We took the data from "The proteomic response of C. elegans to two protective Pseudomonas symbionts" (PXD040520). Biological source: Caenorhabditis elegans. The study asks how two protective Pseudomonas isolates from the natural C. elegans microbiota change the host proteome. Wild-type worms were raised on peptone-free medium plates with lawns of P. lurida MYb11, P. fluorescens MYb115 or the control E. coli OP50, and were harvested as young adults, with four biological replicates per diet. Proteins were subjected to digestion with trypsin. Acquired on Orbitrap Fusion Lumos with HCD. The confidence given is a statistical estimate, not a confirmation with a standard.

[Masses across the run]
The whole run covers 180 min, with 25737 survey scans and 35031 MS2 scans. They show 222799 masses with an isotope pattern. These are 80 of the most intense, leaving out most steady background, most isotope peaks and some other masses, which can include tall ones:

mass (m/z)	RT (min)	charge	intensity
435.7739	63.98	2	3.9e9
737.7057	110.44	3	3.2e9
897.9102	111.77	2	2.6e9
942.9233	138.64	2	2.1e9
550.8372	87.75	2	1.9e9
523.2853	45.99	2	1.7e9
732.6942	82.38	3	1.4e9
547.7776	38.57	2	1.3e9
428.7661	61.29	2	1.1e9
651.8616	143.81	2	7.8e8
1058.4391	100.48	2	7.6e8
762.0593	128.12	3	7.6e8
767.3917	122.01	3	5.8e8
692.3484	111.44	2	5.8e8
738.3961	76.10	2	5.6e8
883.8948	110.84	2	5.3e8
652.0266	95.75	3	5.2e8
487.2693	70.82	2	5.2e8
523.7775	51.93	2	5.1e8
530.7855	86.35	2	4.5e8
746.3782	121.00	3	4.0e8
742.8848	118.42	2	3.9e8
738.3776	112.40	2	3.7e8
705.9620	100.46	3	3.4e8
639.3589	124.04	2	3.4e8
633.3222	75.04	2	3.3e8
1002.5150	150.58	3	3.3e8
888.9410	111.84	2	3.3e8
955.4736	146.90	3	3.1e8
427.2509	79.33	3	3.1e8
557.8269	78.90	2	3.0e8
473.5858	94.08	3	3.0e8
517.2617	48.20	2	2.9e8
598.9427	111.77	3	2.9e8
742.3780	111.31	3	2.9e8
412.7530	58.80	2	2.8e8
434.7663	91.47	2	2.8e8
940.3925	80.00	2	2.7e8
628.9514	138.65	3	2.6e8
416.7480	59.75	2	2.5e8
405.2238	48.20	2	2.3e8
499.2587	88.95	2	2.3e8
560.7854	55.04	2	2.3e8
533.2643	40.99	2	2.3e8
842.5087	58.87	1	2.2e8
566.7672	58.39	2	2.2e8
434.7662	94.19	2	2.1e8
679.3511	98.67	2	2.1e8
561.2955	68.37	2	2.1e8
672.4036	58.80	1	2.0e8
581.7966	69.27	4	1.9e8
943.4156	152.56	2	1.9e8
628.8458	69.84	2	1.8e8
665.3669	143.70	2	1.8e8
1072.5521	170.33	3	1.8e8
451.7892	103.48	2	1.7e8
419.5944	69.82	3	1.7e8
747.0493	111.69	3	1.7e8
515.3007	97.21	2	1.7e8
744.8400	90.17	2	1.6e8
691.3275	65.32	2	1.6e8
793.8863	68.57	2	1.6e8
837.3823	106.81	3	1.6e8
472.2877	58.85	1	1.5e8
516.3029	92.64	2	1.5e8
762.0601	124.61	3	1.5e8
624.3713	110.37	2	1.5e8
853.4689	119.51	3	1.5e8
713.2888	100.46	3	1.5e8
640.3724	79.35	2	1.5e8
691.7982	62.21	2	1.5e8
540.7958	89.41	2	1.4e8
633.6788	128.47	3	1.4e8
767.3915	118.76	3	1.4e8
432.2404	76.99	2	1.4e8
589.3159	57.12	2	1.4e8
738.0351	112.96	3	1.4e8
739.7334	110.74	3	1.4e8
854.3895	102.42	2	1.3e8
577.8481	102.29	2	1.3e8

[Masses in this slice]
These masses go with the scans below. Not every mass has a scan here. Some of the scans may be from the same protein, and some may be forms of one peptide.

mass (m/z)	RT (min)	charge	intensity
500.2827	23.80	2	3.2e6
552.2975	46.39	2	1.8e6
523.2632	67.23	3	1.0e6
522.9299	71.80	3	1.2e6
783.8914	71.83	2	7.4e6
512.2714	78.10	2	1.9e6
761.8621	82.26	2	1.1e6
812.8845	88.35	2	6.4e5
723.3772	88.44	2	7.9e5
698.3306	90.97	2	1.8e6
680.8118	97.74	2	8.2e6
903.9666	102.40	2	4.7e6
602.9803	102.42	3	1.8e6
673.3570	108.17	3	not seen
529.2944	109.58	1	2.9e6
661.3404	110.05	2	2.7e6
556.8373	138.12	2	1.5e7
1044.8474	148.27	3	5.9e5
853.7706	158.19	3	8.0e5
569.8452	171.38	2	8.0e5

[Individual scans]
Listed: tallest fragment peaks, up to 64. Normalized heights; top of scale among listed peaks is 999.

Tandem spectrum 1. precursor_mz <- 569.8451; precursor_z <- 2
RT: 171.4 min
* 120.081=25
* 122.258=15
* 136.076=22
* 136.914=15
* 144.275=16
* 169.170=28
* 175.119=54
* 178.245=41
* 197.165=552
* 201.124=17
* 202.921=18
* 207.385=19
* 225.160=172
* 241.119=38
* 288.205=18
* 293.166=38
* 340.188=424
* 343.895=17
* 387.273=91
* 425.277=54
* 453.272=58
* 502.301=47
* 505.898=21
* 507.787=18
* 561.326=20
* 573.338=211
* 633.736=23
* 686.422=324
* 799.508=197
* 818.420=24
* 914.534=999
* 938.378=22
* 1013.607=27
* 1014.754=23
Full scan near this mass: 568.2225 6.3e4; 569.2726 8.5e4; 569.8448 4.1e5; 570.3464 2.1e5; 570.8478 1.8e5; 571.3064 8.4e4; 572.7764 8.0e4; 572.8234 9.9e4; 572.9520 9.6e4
Putative IDs:
1. [Delta:H(2)C(2)]-VVDILADVLR - 85%
From: Cytochrome b-c1 complex subunit 1, mitochondrial (ucr-1, P98080)
Annotation: 175.119 y1, 288.205 y2, 387.273 y3, 502.301 y4, 573.338 y5, 686.422 y6, 799.508 y7, 914.534 y8, 1013.607 y9, 225.160 b2, 340.188 b3, 453.272 b4, 197.165 a2, 425.277 a4

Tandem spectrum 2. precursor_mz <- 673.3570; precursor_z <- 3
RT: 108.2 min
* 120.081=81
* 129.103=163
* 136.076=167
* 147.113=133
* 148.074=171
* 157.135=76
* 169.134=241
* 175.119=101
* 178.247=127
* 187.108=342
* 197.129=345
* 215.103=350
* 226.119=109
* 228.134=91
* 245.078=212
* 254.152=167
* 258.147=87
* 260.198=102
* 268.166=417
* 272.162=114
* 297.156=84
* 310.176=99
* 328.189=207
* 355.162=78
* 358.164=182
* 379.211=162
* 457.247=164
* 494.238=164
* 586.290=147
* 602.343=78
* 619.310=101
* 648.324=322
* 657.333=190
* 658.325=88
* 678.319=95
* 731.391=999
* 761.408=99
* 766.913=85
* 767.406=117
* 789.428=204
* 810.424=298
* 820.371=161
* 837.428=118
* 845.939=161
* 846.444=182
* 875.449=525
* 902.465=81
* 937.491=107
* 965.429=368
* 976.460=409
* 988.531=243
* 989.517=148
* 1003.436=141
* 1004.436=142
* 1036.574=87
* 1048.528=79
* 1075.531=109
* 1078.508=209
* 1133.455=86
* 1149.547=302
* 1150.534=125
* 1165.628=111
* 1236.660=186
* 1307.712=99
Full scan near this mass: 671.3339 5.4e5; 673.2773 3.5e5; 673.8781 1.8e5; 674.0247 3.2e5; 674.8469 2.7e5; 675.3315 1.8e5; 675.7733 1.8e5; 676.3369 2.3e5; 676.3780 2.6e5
Putative IDs:
1. DVLASAPQAEVTTLKN[Deamidated]GFR - 99%
From: Cytochrome b-c1 complex subunit 1, mitochondrial (ucr-1, P98080)
Annotation: 175.119 y1, 379.211 y3, 494.238 y4, 1036.574 y9, 1165.628 y10, 1236.660 y11, 731.391 y13++, 766.913 y14++, 810.424 y15++, 845.939 y16++, 215.103 b2, 328.189 b3, 837.428 y16-NH3++, 310.176 b3-H2O, 187.108 a2, 254.152 int(LAS-H2O), 272.162 int(LAS), 297.156 int(APQ), 120.081 F immonium, 846.444 y16++ iso1

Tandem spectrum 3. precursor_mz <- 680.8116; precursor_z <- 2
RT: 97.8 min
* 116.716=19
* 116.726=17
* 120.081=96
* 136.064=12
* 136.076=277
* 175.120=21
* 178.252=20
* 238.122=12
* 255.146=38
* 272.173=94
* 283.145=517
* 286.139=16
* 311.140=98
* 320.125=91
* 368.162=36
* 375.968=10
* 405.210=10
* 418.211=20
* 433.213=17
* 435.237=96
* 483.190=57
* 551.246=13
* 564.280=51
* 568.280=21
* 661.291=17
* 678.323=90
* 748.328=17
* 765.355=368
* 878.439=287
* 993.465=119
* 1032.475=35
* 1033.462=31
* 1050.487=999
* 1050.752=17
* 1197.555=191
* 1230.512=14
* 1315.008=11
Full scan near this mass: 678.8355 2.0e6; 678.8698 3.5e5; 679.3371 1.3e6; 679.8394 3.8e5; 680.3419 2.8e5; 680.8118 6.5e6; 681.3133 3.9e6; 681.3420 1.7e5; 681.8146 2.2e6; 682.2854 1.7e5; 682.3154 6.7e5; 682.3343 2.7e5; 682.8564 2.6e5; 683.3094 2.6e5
Putative IDs:
1. YFGDLSNEYPR - 99%
From: Cytochrome b-c1 complex subunit 1, mitochondrial (ucr-1, P98080)
Annotation: 175.120 y1, 272.173 y2, 435.237 y3, 564.280 y4, 678.323 y5, 765.355 y6, 878.439 y7, 993.465 y8, 1050.487 y9, 1197.555 y10, 311.140 b2, 368.162 b3, 483.190 b4, 255.146 y2-NH3, 418.211 y3-NH3, 661.291 y5-NH3, 748.328 y6-NH3, 1032.475 y9-H2O, 1033.462 y9-NH3, 283.145 a2, 286.139 int(GDL), 320.125 int(FGD), 433.213 int(FGDL), 120.081 F immonium, 136.076 Y immonium

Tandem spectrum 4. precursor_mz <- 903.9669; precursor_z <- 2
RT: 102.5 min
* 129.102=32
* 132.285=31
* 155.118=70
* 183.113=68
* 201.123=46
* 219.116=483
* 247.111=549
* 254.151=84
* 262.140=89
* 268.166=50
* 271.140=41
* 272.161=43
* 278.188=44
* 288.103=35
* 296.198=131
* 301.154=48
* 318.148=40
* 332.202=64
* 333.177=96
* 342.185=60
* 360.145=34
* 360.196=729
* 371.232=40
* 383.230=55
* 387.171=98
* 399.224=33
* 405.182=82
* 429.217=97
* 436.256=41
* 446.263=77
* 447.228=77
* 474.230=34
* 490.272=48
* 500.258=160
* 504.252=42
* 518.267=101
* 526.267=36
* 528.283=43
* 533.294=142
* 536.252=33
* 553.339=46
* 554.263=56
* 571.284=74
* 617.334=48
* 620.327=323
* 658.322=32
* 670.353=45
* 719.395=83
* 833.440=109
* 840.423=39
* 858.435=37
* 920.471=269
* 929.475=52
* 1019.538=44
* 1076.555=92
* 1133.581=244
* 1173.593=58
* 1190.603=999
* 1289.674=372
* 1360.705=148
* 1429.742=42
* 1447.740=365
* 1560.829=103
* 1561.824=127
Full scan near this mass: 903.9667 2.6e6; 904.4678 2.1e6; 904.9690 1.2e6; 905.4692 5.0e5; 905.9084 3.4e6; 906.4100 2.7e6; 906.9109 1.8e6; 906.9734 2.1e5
Putative IDs:
1. M[Oxidation]VLSAVGGGVSNVSSLADK - 99%
From: Cytochrome b-c1 complex subunit 1, mitochondrial (ucr-1, P98080)
Annotation: 262.140 y2, 333.177 y3, 446.263 y4, 533.294 y5, 620.327 y6, 719.395 y7, 833.440 y8, 920.471 y9, 1019.538 y10, 1076.555 y11, 1133.581 y12, 1190.603 y13, 1289.674 y14, 1360.705 y15, 1447.740 y16, 1560.829 y17, 247.111 b2, 360.196 b3, 447.228 b4, 518.267 b5, 617.334 b6, 129.102 y1-H2O, 1429.742 y16-H2O, 183.113 b2-CH4SO, 296.198 b3-CH4SO, 342.185 b3-H2O, 383.230 b4-CH4SO, 429.217 b4-H2O, 500.258 b5-H2O, 553.339 b6-CH4SO, 219.116 a2, 332.202 a3, 490.272 a5, 201.123 int(LS), 254.151 int(LSA-H2O), 271.140 int(VGGG), 272.161 int(LSA), 301.154 int(VSN), 371.232 int(VLSA), 1561.824 y17 iso1

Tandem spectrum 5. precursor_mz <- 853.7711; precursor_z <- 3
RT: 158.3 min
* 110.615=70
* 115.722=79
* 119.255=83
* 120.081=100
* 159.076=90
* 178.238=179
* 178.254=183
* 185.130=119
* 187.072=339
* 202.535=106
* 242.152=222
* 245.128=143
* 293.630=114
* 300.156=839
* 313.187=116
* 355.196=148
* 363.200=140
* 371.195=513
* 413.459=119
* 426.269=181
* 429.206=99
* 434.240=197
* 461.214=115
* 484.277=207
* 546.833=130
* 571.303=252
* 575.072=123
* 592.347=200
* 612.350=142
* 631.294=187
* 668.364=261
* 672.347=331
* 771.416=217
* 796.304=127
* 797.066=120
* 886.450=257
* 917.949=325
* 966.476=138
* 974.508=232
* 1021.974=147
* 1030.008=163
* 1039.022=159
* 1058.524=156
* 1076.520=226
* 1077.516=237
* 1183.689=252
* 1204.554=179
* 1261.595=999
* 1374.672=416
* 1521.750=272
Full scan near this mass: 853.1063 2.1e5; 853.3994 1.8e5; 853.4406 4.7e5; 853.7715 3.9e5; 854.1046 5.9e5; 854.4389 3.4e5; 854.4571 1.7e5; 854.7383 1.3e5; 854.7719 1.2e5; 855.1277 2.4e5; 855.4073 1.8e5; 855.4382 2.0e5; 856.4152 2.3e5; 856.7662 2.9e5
Putative IDs:
1. DALALQIANQFIGQW[Trp->Kynurenin]DVTHATSR - 90%
From: Cytochrome b-c1 complex subunit 1, mitochondrial (ucr-1, P98080)
Annotation: 363.200 y3, 434.240 y4, 571.303 y5, 672.347 y6, 771.416 y7, 886.450 y8, 1076.520 y9, 1204.554 y10, 1261.595 y11, 631.294 y11++, 1374.672 y12, 1521.750 y13, 917.949 y16++, 187.072 b2, 300.156 b3, 371.195 b4, 484.277 b5, 245.128 y2-NH3, 1030.008 y18-NH3++, 159.076 a2, 185.130 int(AL), 242.152 int(LQ), 313.187 int(ALQ), 461.214 int(ANQF), 120.081 F immonium, 1077.516 y9 iso1

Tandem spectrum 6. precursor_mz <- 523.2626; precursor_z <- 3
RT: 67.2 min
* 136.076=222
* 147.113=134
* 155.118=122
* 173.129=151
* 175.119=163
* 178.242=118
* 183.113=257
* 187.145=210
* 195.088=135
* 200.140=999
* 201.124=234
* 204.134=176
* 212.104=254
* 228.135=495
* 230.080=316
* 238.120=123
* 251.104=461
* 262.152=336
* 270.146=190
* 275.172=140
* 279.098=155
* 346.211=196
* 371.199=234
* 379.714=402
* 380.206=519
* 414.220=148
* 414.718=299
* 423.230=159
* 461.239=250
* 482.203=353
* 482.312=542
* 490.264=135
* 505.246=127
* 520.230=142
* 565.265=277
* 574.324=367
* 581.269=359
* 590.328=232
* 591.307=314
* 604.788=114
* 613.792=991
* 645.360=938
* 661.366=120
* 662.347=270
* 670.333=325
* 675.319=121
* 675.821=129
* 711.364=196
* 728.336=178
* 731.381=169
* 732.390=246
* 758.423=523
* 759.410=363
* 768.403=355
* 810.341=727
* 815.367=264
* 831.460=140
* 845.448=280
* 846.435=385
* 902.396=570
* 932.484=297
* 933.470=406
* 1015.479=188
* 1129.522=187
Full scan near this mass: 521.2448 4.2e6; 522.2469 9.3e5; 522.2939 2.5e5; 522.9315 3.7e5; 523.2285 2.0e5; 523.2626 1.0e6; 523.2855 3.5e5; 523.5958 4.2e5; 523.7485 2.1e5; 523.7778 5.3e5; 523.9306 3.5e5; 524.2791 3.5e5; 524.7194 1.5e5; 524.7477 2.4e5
Putative IDs:
1. GHTDAVNDIAIDAAGK - 99%
From: Lissencephaly-1 homolog (lis-1, Q9NDC9)
Annotation: 147.113 y1, 204.134 y2, 275.172 y3, 346.211 y4, 461.239 y5, 574.324 y6, 645.360 y7, 195.088 b2, 482.203 b5, 581.269 b6, 810.341 b8

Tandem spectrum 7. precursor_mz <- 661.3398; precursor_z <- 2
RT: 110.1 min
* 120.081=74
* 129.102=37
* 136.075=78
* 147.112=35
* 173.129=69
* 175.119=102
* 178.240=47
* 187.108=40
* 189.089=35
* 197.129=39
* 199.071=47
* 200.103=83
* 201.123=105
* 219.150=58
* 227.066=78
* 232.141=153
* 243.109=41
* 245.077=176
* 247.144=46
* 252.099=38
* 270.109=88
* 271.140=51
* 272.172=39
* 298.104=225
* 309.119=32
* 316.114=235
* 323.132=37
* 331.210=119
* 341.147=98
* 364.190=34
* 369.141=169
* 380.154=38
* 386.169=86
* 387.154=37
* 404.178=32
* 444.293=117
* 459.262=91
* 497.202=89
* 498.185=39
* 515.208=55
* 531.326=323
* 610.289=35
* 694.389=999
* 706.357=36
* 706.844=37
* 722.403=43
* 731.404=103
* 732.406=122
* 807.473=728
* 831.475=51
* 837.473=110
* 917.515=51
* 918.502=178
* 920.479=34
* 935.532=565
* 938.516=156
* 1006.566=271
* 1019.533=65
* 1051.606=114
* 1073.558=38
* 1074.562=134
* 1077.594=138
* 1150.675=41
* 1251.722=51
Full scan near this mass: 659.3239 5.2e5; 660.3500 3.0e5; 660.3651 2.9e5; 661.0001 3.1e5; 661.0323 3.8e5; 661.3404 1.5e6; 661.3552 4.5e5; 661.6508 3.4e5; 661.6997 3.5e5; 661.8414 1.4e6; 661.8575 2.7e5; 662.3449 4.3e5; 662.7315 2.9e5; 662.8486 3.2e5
Putative IDs:
1. EDAAQIYSLVGR - 99%
From: Splicing factor 3B subunit 3 (teg-4, O44985)
Annotation: 175.119 y1, 232.141 y2, 331.210 y3, 444.293 y4, 531.326 y5, 694.389 y6, 807.473 y7, 935.532 y8, 1006.566 y9, 245.077 b2, 316.114 b3, 387.154 b4, 515.208 b5, 917.515 y8-H2O, 918.502 y8-NH3, 459.262 y8-H2O++, 227.066 b2-H2O, 298.104 b3-H2O, 369.141 b4-H2O, 497.202 b5-H2O, 498.185 b5-NH3, 610.289 b6-H2O, 173.129 int(SL-CO), 200.103 int(AQ), 201.123 int(SL), 271.140 int(AAQ), 364.190 int(IYS), 386.169 int(DAAQ), 136.075 Y immonium

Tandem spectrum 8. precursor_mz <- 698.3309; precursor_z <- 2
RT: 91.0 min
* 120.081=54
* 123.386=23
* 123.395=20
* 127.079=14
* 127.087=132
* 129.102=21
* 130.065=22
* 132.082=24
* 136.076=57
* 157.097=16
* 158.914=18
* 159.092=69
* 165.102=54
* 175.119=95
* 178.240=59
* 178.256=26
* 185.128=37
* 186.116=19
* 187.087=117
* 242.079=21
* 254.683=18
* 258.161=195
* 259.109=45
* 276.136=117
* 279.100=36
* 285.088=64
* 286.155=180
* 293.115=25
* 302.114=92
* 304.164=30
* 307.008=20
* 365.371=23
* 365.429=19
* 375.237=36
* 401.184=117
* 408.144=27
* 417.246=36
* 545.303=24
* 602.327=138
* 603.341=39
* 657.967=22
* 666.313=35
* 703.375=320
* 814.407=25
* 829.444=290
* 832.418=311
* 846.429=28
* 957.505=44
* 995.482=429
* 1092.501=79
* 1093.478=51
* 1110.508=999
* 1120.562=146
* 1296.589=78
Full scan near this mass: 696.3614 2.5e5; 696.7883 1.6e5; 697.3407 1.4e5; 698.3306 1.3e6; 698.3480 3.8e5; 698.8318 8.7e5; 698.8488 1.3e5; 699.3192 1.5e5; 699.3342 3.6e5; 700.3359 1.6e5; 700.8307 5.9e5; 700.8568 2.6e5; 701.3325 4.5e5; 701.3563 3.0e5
Putative IDs:
1. VWDYETGQLER - 99%
From: Lissencephaly-1 homolog (lis-1, Q9NDC9)
Annotation: 175.119 y1, 304.164 y2, 417.246 y3, 545.303 y4, 602.327 y5, 703.375 y6, 832.418 y7, 995.482 y8, 1110.508 y9, 1296.589 y10, 286.155 b2, 401.184 b3, 1092.501 b9, 814.407 y7-H2O, 1093.478 y9-NH3, 258.161 a2, 279.100 int(DY), 293.115 int(YE), 302.114 int(WD), 408.144 int(DYE), 136.076 Y immonium, 159.092 W immonium

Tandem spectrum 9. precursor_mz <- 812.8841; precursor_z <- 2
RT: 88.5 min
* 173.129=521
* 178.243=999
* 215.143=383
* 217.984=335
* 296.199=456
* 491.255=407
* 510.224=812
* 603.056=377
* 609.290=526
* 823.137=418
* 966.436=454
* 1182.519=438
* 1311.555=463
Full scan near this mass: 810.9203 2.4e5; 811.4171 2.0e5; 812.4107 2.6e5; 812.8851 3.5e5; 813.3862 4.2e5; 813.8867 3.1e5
Putative IDs:
1. VTLETDEDLVSEM[Oxidation]K - 90%
From: Splicing factor 3B subunit 3 (teg-4, O44985)
Annotation: 510.224 y4, 609.290 y5, 966.436 y8, 1182.519 y10, 1311.555 y11, 296.199 b3-H2O, 173.129 a2

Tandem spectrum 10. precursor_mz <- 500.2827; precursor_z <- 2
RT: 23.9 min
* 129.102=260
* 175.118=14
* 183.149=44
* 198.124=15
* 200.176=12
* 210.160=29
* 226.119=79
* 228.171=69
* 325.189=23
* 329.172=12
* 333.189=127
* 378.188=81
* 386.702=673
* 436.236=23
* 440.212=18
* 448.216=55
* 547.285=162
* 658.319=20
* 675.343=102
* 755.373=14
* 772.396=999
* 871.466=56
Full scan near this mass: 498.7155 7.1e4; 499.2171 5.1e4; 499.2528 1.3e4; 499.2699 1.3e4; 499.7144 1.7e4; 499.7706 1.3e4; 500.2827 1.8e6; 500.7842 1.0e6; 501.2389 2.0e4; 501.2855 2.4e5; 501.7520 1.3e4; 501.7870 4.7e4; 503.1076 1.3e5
Putative IDs:
1. KVPQVDGTR - 99%
From: Cytochrome b-c1 complex subunit 1, mitochondrial (ucr-1, P98080)
Annotation: 175.118 y1, 333.189 y3, 448.216 y4, 547.285 y5, 675.343 y6, 772.396 y7, 386.702 y7++, 871.466 y8, 436.236 y8++, 228.171 b2, 658.319 y6-NH3, 329.172 y6-H2O++, 755.373 y7-NH3, 378.188 y7-NH3++, 210.160 b2-H2O, 325.189 b6-H2O++, 200.176 a2, 198.124 int(PQ-CO), 226.119 int(PQ), 440.212 int(PQVD)

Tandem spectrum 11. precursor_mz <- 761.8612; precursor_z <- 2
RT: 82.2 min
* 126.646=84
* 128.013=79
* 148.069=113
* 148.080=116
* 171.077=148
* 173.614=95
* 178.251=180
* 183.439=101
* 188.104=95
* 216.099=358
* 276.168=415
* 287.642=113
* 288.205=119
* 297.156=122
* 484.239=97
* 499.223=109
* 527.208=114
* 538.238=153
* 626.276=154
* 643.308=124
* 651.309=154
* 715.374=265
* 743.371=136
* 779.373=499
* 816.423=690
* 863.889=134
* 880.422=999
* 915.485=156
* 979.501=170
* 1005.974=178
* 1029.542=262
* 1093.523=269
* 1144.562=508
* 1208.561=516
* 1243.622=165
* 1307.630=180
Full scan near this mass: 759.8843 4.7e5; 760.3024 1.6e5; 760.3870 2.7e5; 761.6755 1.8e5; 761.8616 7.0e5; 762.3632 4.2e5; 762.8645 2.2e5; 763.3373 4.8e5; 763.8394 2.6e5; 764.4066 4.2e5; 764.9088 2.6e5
Putative IDs:
1. NTVDNVTGAIM[Oxidation]DTR - 99%
From: Splicing factor 3B subunit 3 (teg-4, O44985)
Annotation: 276.168 y2, 538.238 y4, 651.309 y5, 779.373 y7, 880.422 y8, 979.501 y9, 1093.523 y10, 1208.561 y11, 1307.630 y12, 216.099 b2, 643.308 b6, 715.374 y7-CH4SO, 816.423 y8-CH4SO, 1029.542 y10-CH4SO, 1144.562 y11-CH4SO, 297.156 b3-H2O, 527.208 b5-NH3, 626.276 b6-NH3, 188.104 a2

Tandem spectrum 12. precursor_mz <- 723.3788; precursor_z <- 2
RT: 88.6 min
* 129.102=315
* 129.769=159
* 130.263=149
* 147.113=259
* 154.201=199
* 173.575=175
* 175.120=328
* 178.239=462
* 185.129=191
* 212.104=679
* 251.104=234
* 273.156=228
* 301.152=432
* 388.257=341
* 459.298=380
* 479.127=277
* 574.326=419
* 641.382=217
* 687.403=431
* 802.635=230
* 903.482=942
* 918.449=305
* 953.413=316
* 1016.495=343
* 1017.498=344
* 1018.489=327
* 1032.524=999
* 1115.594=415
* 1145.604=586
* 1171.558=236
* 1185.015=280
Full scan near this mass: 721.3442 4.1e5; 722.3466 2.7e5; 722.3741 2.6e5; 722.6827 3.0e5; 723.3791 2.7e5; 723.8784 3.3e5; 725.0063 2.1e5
Putative IDs:
1. ASAALESELN[Deamidated]AIGAK - 99%
From: Cytochrome b-c1 complex subunit 1, mitochondrial (ucr-1, P98080)
Annotation: 147.113 y1, 388.257 y4, 459.298 y5, 574.326 y6, 687.403 y7, 903.482 y9, 1032.524 y10, 1145.604 y11, 301.152 b4, 129.102 y1-H2O, 212.104 b3-H2O, 273.156 a4, 185.129 int(AL)

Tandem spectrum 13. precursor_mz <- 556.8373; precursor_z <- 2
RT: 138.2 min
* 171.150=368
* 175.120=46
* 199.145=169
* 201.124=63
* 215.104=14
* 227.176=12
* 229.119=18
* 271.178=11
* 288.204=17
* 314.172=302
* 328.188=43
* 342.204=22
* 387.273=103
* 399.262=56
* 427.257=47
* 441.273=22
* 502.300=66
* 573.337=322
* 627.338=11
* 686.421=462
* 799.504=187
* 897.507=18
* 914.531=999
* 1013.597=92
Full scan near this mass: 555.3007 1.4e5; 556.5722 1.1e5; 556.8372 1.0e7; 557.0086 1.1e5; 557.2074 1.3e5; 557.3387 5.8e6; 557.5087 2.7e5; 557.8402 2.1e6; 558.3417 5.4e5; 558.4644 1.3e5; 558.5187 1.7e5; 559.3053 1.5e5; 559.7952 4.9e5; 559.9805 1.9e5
Against scan 1, this peptide measures about 26.02 Da lighter. The peaks in common include that scan's y2, y3, y4, y5, y6, y7, y8 and y9. Moved by the same mass: that scan's b2 to 199.145, b3 to 314.172, b4 to 427.257.
Putative IDs:
1. VVDILADVLR - 99%
From: Cytochrome b-c1 complex subunit 1, mitochondrial (ucr-1, P98080)
Annotation: 175.120 y1, 288.204 y2, 387.273 y3, 502.300 y4, 573.337 y5, 686.421 y6, 799.504 y7, 914.531 y8, 1013.597 y9, 199.145 b2, 314.172 b3, 427.257 b4, 271.178 y2-NH3, 897.507 y8-NH3, 171.150 a2, 399.262 a4, 201.124 int(DI-CO), 215.104 int(VD), 227.176 int(IL), 229.119 int(DI), 328.188 int(VDI), 342.204 int(DIL), 441.273 int(VDIL)

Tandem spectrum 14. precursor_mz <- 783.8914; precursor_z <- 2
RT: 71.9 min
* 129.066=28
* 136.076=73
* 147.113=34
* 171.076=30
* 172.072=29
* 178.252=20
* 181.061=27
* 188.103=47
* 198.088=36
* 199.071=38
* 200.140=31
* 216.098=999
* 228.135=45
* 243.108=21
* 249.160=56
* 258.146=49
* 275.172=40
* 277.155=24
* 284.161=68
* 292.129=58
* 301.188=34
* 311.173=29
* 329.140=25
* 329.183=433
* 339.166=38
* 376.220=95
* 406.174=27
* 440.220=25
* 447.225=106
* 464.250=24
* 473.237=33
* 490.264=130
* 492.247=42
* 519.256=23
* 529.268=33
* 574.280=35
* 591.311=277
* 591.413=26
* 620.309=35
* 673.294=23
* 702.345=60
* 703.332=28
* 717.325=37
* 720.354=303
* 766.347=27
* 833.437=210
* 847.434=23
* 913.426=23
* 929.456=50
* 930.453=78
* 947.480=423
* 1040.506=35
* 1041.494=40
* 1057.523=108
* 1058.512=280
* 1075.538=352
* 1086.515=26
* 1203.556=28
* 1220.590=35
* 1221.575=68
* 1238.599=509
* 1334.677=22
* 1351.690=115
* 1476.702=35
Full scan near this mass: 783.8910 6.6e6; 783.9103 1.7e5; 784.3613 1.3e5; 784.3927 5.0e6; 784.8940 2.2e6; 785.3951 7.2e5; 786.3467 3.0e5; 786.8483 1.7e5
Putative IDs:
1. TNLYQNLETNTQK - 99%
From: Cytochrome b-c1 complex subunit 1, mitochondrial (ucr-1, P98080)
Annotation: 147.113 y1, 275.172 y2, 376.220 y3, 490.264 y4, 591.311 y5, 720.354 y6, 833.437 y7, 947.480 y8, 1075.538 y9, 1238.599 y10, 1351.690 y11, 216.098 b2, 329.183 b3, 492.247 b4, 620.309 b5, 847.434 b7, 258.146 y2-NH3, 473.237 y4-NH3, 574.280 y5-NH3, 702.345 y6-H2O, 703.332 y6-NH3, 930.453 y8-NH3, 1057.523 y9-H2O, 1058.512 y9-NH3, 529.268 y9-H2O++, 1220.590 y10-H2O, 1221.575 y10-NH3, 198.088 b2-H2O, 199.071 b2-NH3, 311.173 b3-H2O, 717.325 b6-NH3, 188.103 a2, 301.188 a3, 464.250 a4, 200.140 int(NL-CO), 228.135 int(NL), 243.108 int(QN), 249.160 int(LY-CO), 277.155 int(LY), 292.129 int(YQ), 406.174 int(YQN), 519.256 int(NLYQ), 136.076 Y immonium

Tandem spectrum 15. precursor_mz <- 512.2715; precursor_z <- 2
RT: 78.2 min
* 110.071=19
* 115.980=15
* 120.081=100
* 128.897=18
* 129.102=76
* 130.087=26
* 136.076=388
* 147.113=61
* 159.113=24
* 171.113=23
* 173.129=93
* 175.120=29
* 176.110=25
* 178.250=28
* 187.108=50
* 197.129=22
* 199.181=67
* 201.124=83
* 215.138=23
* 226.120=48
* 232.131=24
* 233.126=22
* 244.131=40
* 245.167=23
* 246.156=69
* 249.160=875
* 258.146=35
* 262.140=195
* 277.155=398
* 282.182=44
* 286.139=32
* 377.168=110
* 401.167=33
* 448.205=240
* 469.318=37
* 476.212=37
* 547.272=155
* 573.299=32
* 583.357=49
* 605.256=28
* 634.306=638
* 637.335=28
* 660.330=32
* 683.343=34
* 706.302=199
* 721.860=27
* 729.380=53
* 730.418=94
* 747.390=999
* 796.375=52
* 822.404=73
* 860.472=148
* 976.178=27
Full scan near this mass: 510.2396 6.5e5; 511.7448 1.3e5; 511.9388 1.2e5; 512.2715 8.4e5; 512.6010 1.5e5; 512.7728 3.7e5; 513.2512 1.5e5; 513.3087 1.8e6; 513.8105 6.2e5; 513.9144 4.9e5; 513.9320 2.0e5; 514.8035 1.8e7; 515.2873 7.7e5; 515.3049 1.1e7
Putative IDs:
1. YLISVADDK - 99%
From: Lissencephaly-1 homolog (lis-1, Q9NDC9)
Annotation: 147.113 y1, 262.140 y2, 377.168 y3, 448.205 y4, 547.272 y5, 634.306 y6, 747.390 y7, 860.472 y8, 277.155 b2, 129.102 y1-H2O, 130.087 y1-NH3, 244.131 y2-H2O, 729.380 y7-H2O, 249.160 a2, 159.113 int(SV-CO), 171.113 int(VA), 173.129 int(IS-CO), 187.108 int(SV), 201.124 int(IS), 258.146 int(SVA), 286.139 int(VAD), 401.167 int(VADD), 136.076 Y immonium

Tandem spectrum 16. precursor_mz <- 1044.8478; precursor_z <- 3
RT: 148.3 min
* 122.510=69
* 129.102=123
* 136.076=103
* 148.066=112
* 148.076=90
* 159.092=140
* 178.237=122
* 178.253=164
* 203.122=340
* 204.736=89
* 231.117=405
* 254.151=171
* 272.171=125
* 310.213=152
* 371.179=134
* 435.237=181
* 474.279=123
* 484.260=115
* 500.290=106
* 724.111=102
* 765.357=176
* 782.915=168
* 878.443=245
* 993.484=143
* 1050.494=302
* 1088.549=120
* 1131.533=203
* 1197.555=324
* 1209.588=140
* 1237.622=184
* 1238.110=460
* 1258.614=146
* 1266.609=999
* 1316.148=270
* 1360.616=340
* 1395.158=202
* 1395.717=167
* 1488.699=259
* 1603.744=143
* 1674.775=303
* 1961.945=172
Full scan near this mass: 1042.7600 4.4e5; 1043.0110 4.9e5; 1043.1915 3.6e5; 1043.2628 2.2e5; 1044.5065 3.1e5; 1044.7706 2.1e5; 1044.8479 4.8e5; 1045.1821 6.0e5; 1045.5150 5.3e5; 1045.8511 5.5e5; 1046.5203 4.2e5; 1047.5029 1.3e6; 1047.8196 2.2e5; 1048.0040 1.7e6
Against scan 3, this peptide measures about 1771.91 Da heavier. Recurring here: that scan's y2, y3, y6, y7, y9 and y10.
Putative IDs:
1. MVLSAVGGGVSNVSSLADKYFGDLSNEYPR - 99%
From: Cytochrome b-c1 complex subunit 1, mitochondrial (ucr-1, P98080)
Annotation: 272.171 y2, 435.237 y3, 765.357 y6, 878.443 y7, 1050.494 y9, 1197.555 y10, 1360.616 y11, 1488.699 y12, 1603.744 y13, 1674.775 y14, 1961.945 y17, 1131.533 y20++, 1209.588 y22++, 1238.110 y23++, 1266.609 y24++, 1316.148 y25++, 1395.158 y27++, 231.117 b2, 484.260 b5-H2O, 203.122 a2, 136.076 Y immonium

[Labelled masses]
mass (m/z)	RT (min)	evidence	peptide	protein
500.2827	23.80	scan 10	KVPQVDGTR	ucr-1
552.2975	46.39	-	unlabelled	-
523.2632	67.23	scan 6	GHTDAVNDIAIDAAGK	lis-1
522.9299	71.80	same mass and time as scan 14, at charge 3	TNLYQNLETNTQK	ucr-1
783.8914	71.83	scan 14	TNLYQNLETNTQK	ucr-1
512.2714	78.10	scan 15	YLISVADDK	lis-1
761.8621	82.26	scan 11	NTVDNVTGAIM[Oxidation]DTR	teg-4
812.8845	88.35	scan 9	VTLETDEDLVSEM[Oxidation]K	teg-4
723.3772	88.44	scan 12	ASAALESELN[Deamidated]AIGAK	ucr-1
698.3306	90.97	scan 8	VWDYETGQLER	lis-1
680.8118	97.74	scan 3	YFGDLSNEYPR	ucr-1
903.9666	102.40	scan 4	M[Oxidation]VLSAVGGGVSNVSSLADK	ucr-1
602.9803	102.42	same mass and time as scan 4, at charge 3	M[Oxidation]VLSAVGGGVSNVSSLADK	ucr-1
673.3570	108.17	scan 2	DVLASAPQAEVTTLKN[Deamidated]GFR	ucr-1
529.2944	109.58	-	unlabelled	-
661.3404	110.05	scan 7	EDAAQIYSLVGR	teg-4
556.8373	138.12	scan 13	VVDILADVLR	ucr-1
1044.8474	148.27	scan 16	MVLSAVGGGVSNVSSLADKYFGDLSNEYPR	ucr-1
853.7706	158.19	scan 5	DALALQIANQFIGQW[Trp->Kynurenin]DVTHATSR	ucr-1
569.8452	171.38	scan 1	[Delta:H(2)C(2)]-VVDILADVLR	ucr-1

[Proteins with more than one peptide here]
- Scans 1, 2, 3, 4, 5, 10, 12, 13, 14 and 16: 9 peptides of Cytochrome b-c1 complex subunit 1, mitochondrial (ucr-1, P98080). These scans cover residues 30-48, 95-109, 133-142, 219-257, 288-310 and 388-400 of its 471 residues.
- Scans 6, 8 and 15: 3 peptides of Lissencephaly-1 homolog (lis-1, Q9NDC9). These scans cover residues 132-142, 146-161 and 346-354 of its 404 residues.
- Scans 7, 9 and 11: 3 peptides of Splicing factor 3B subunit 3 (teg-4, O44985). These scans cover residues 314-327, 418-429 and 670-683 of its 1220 residues.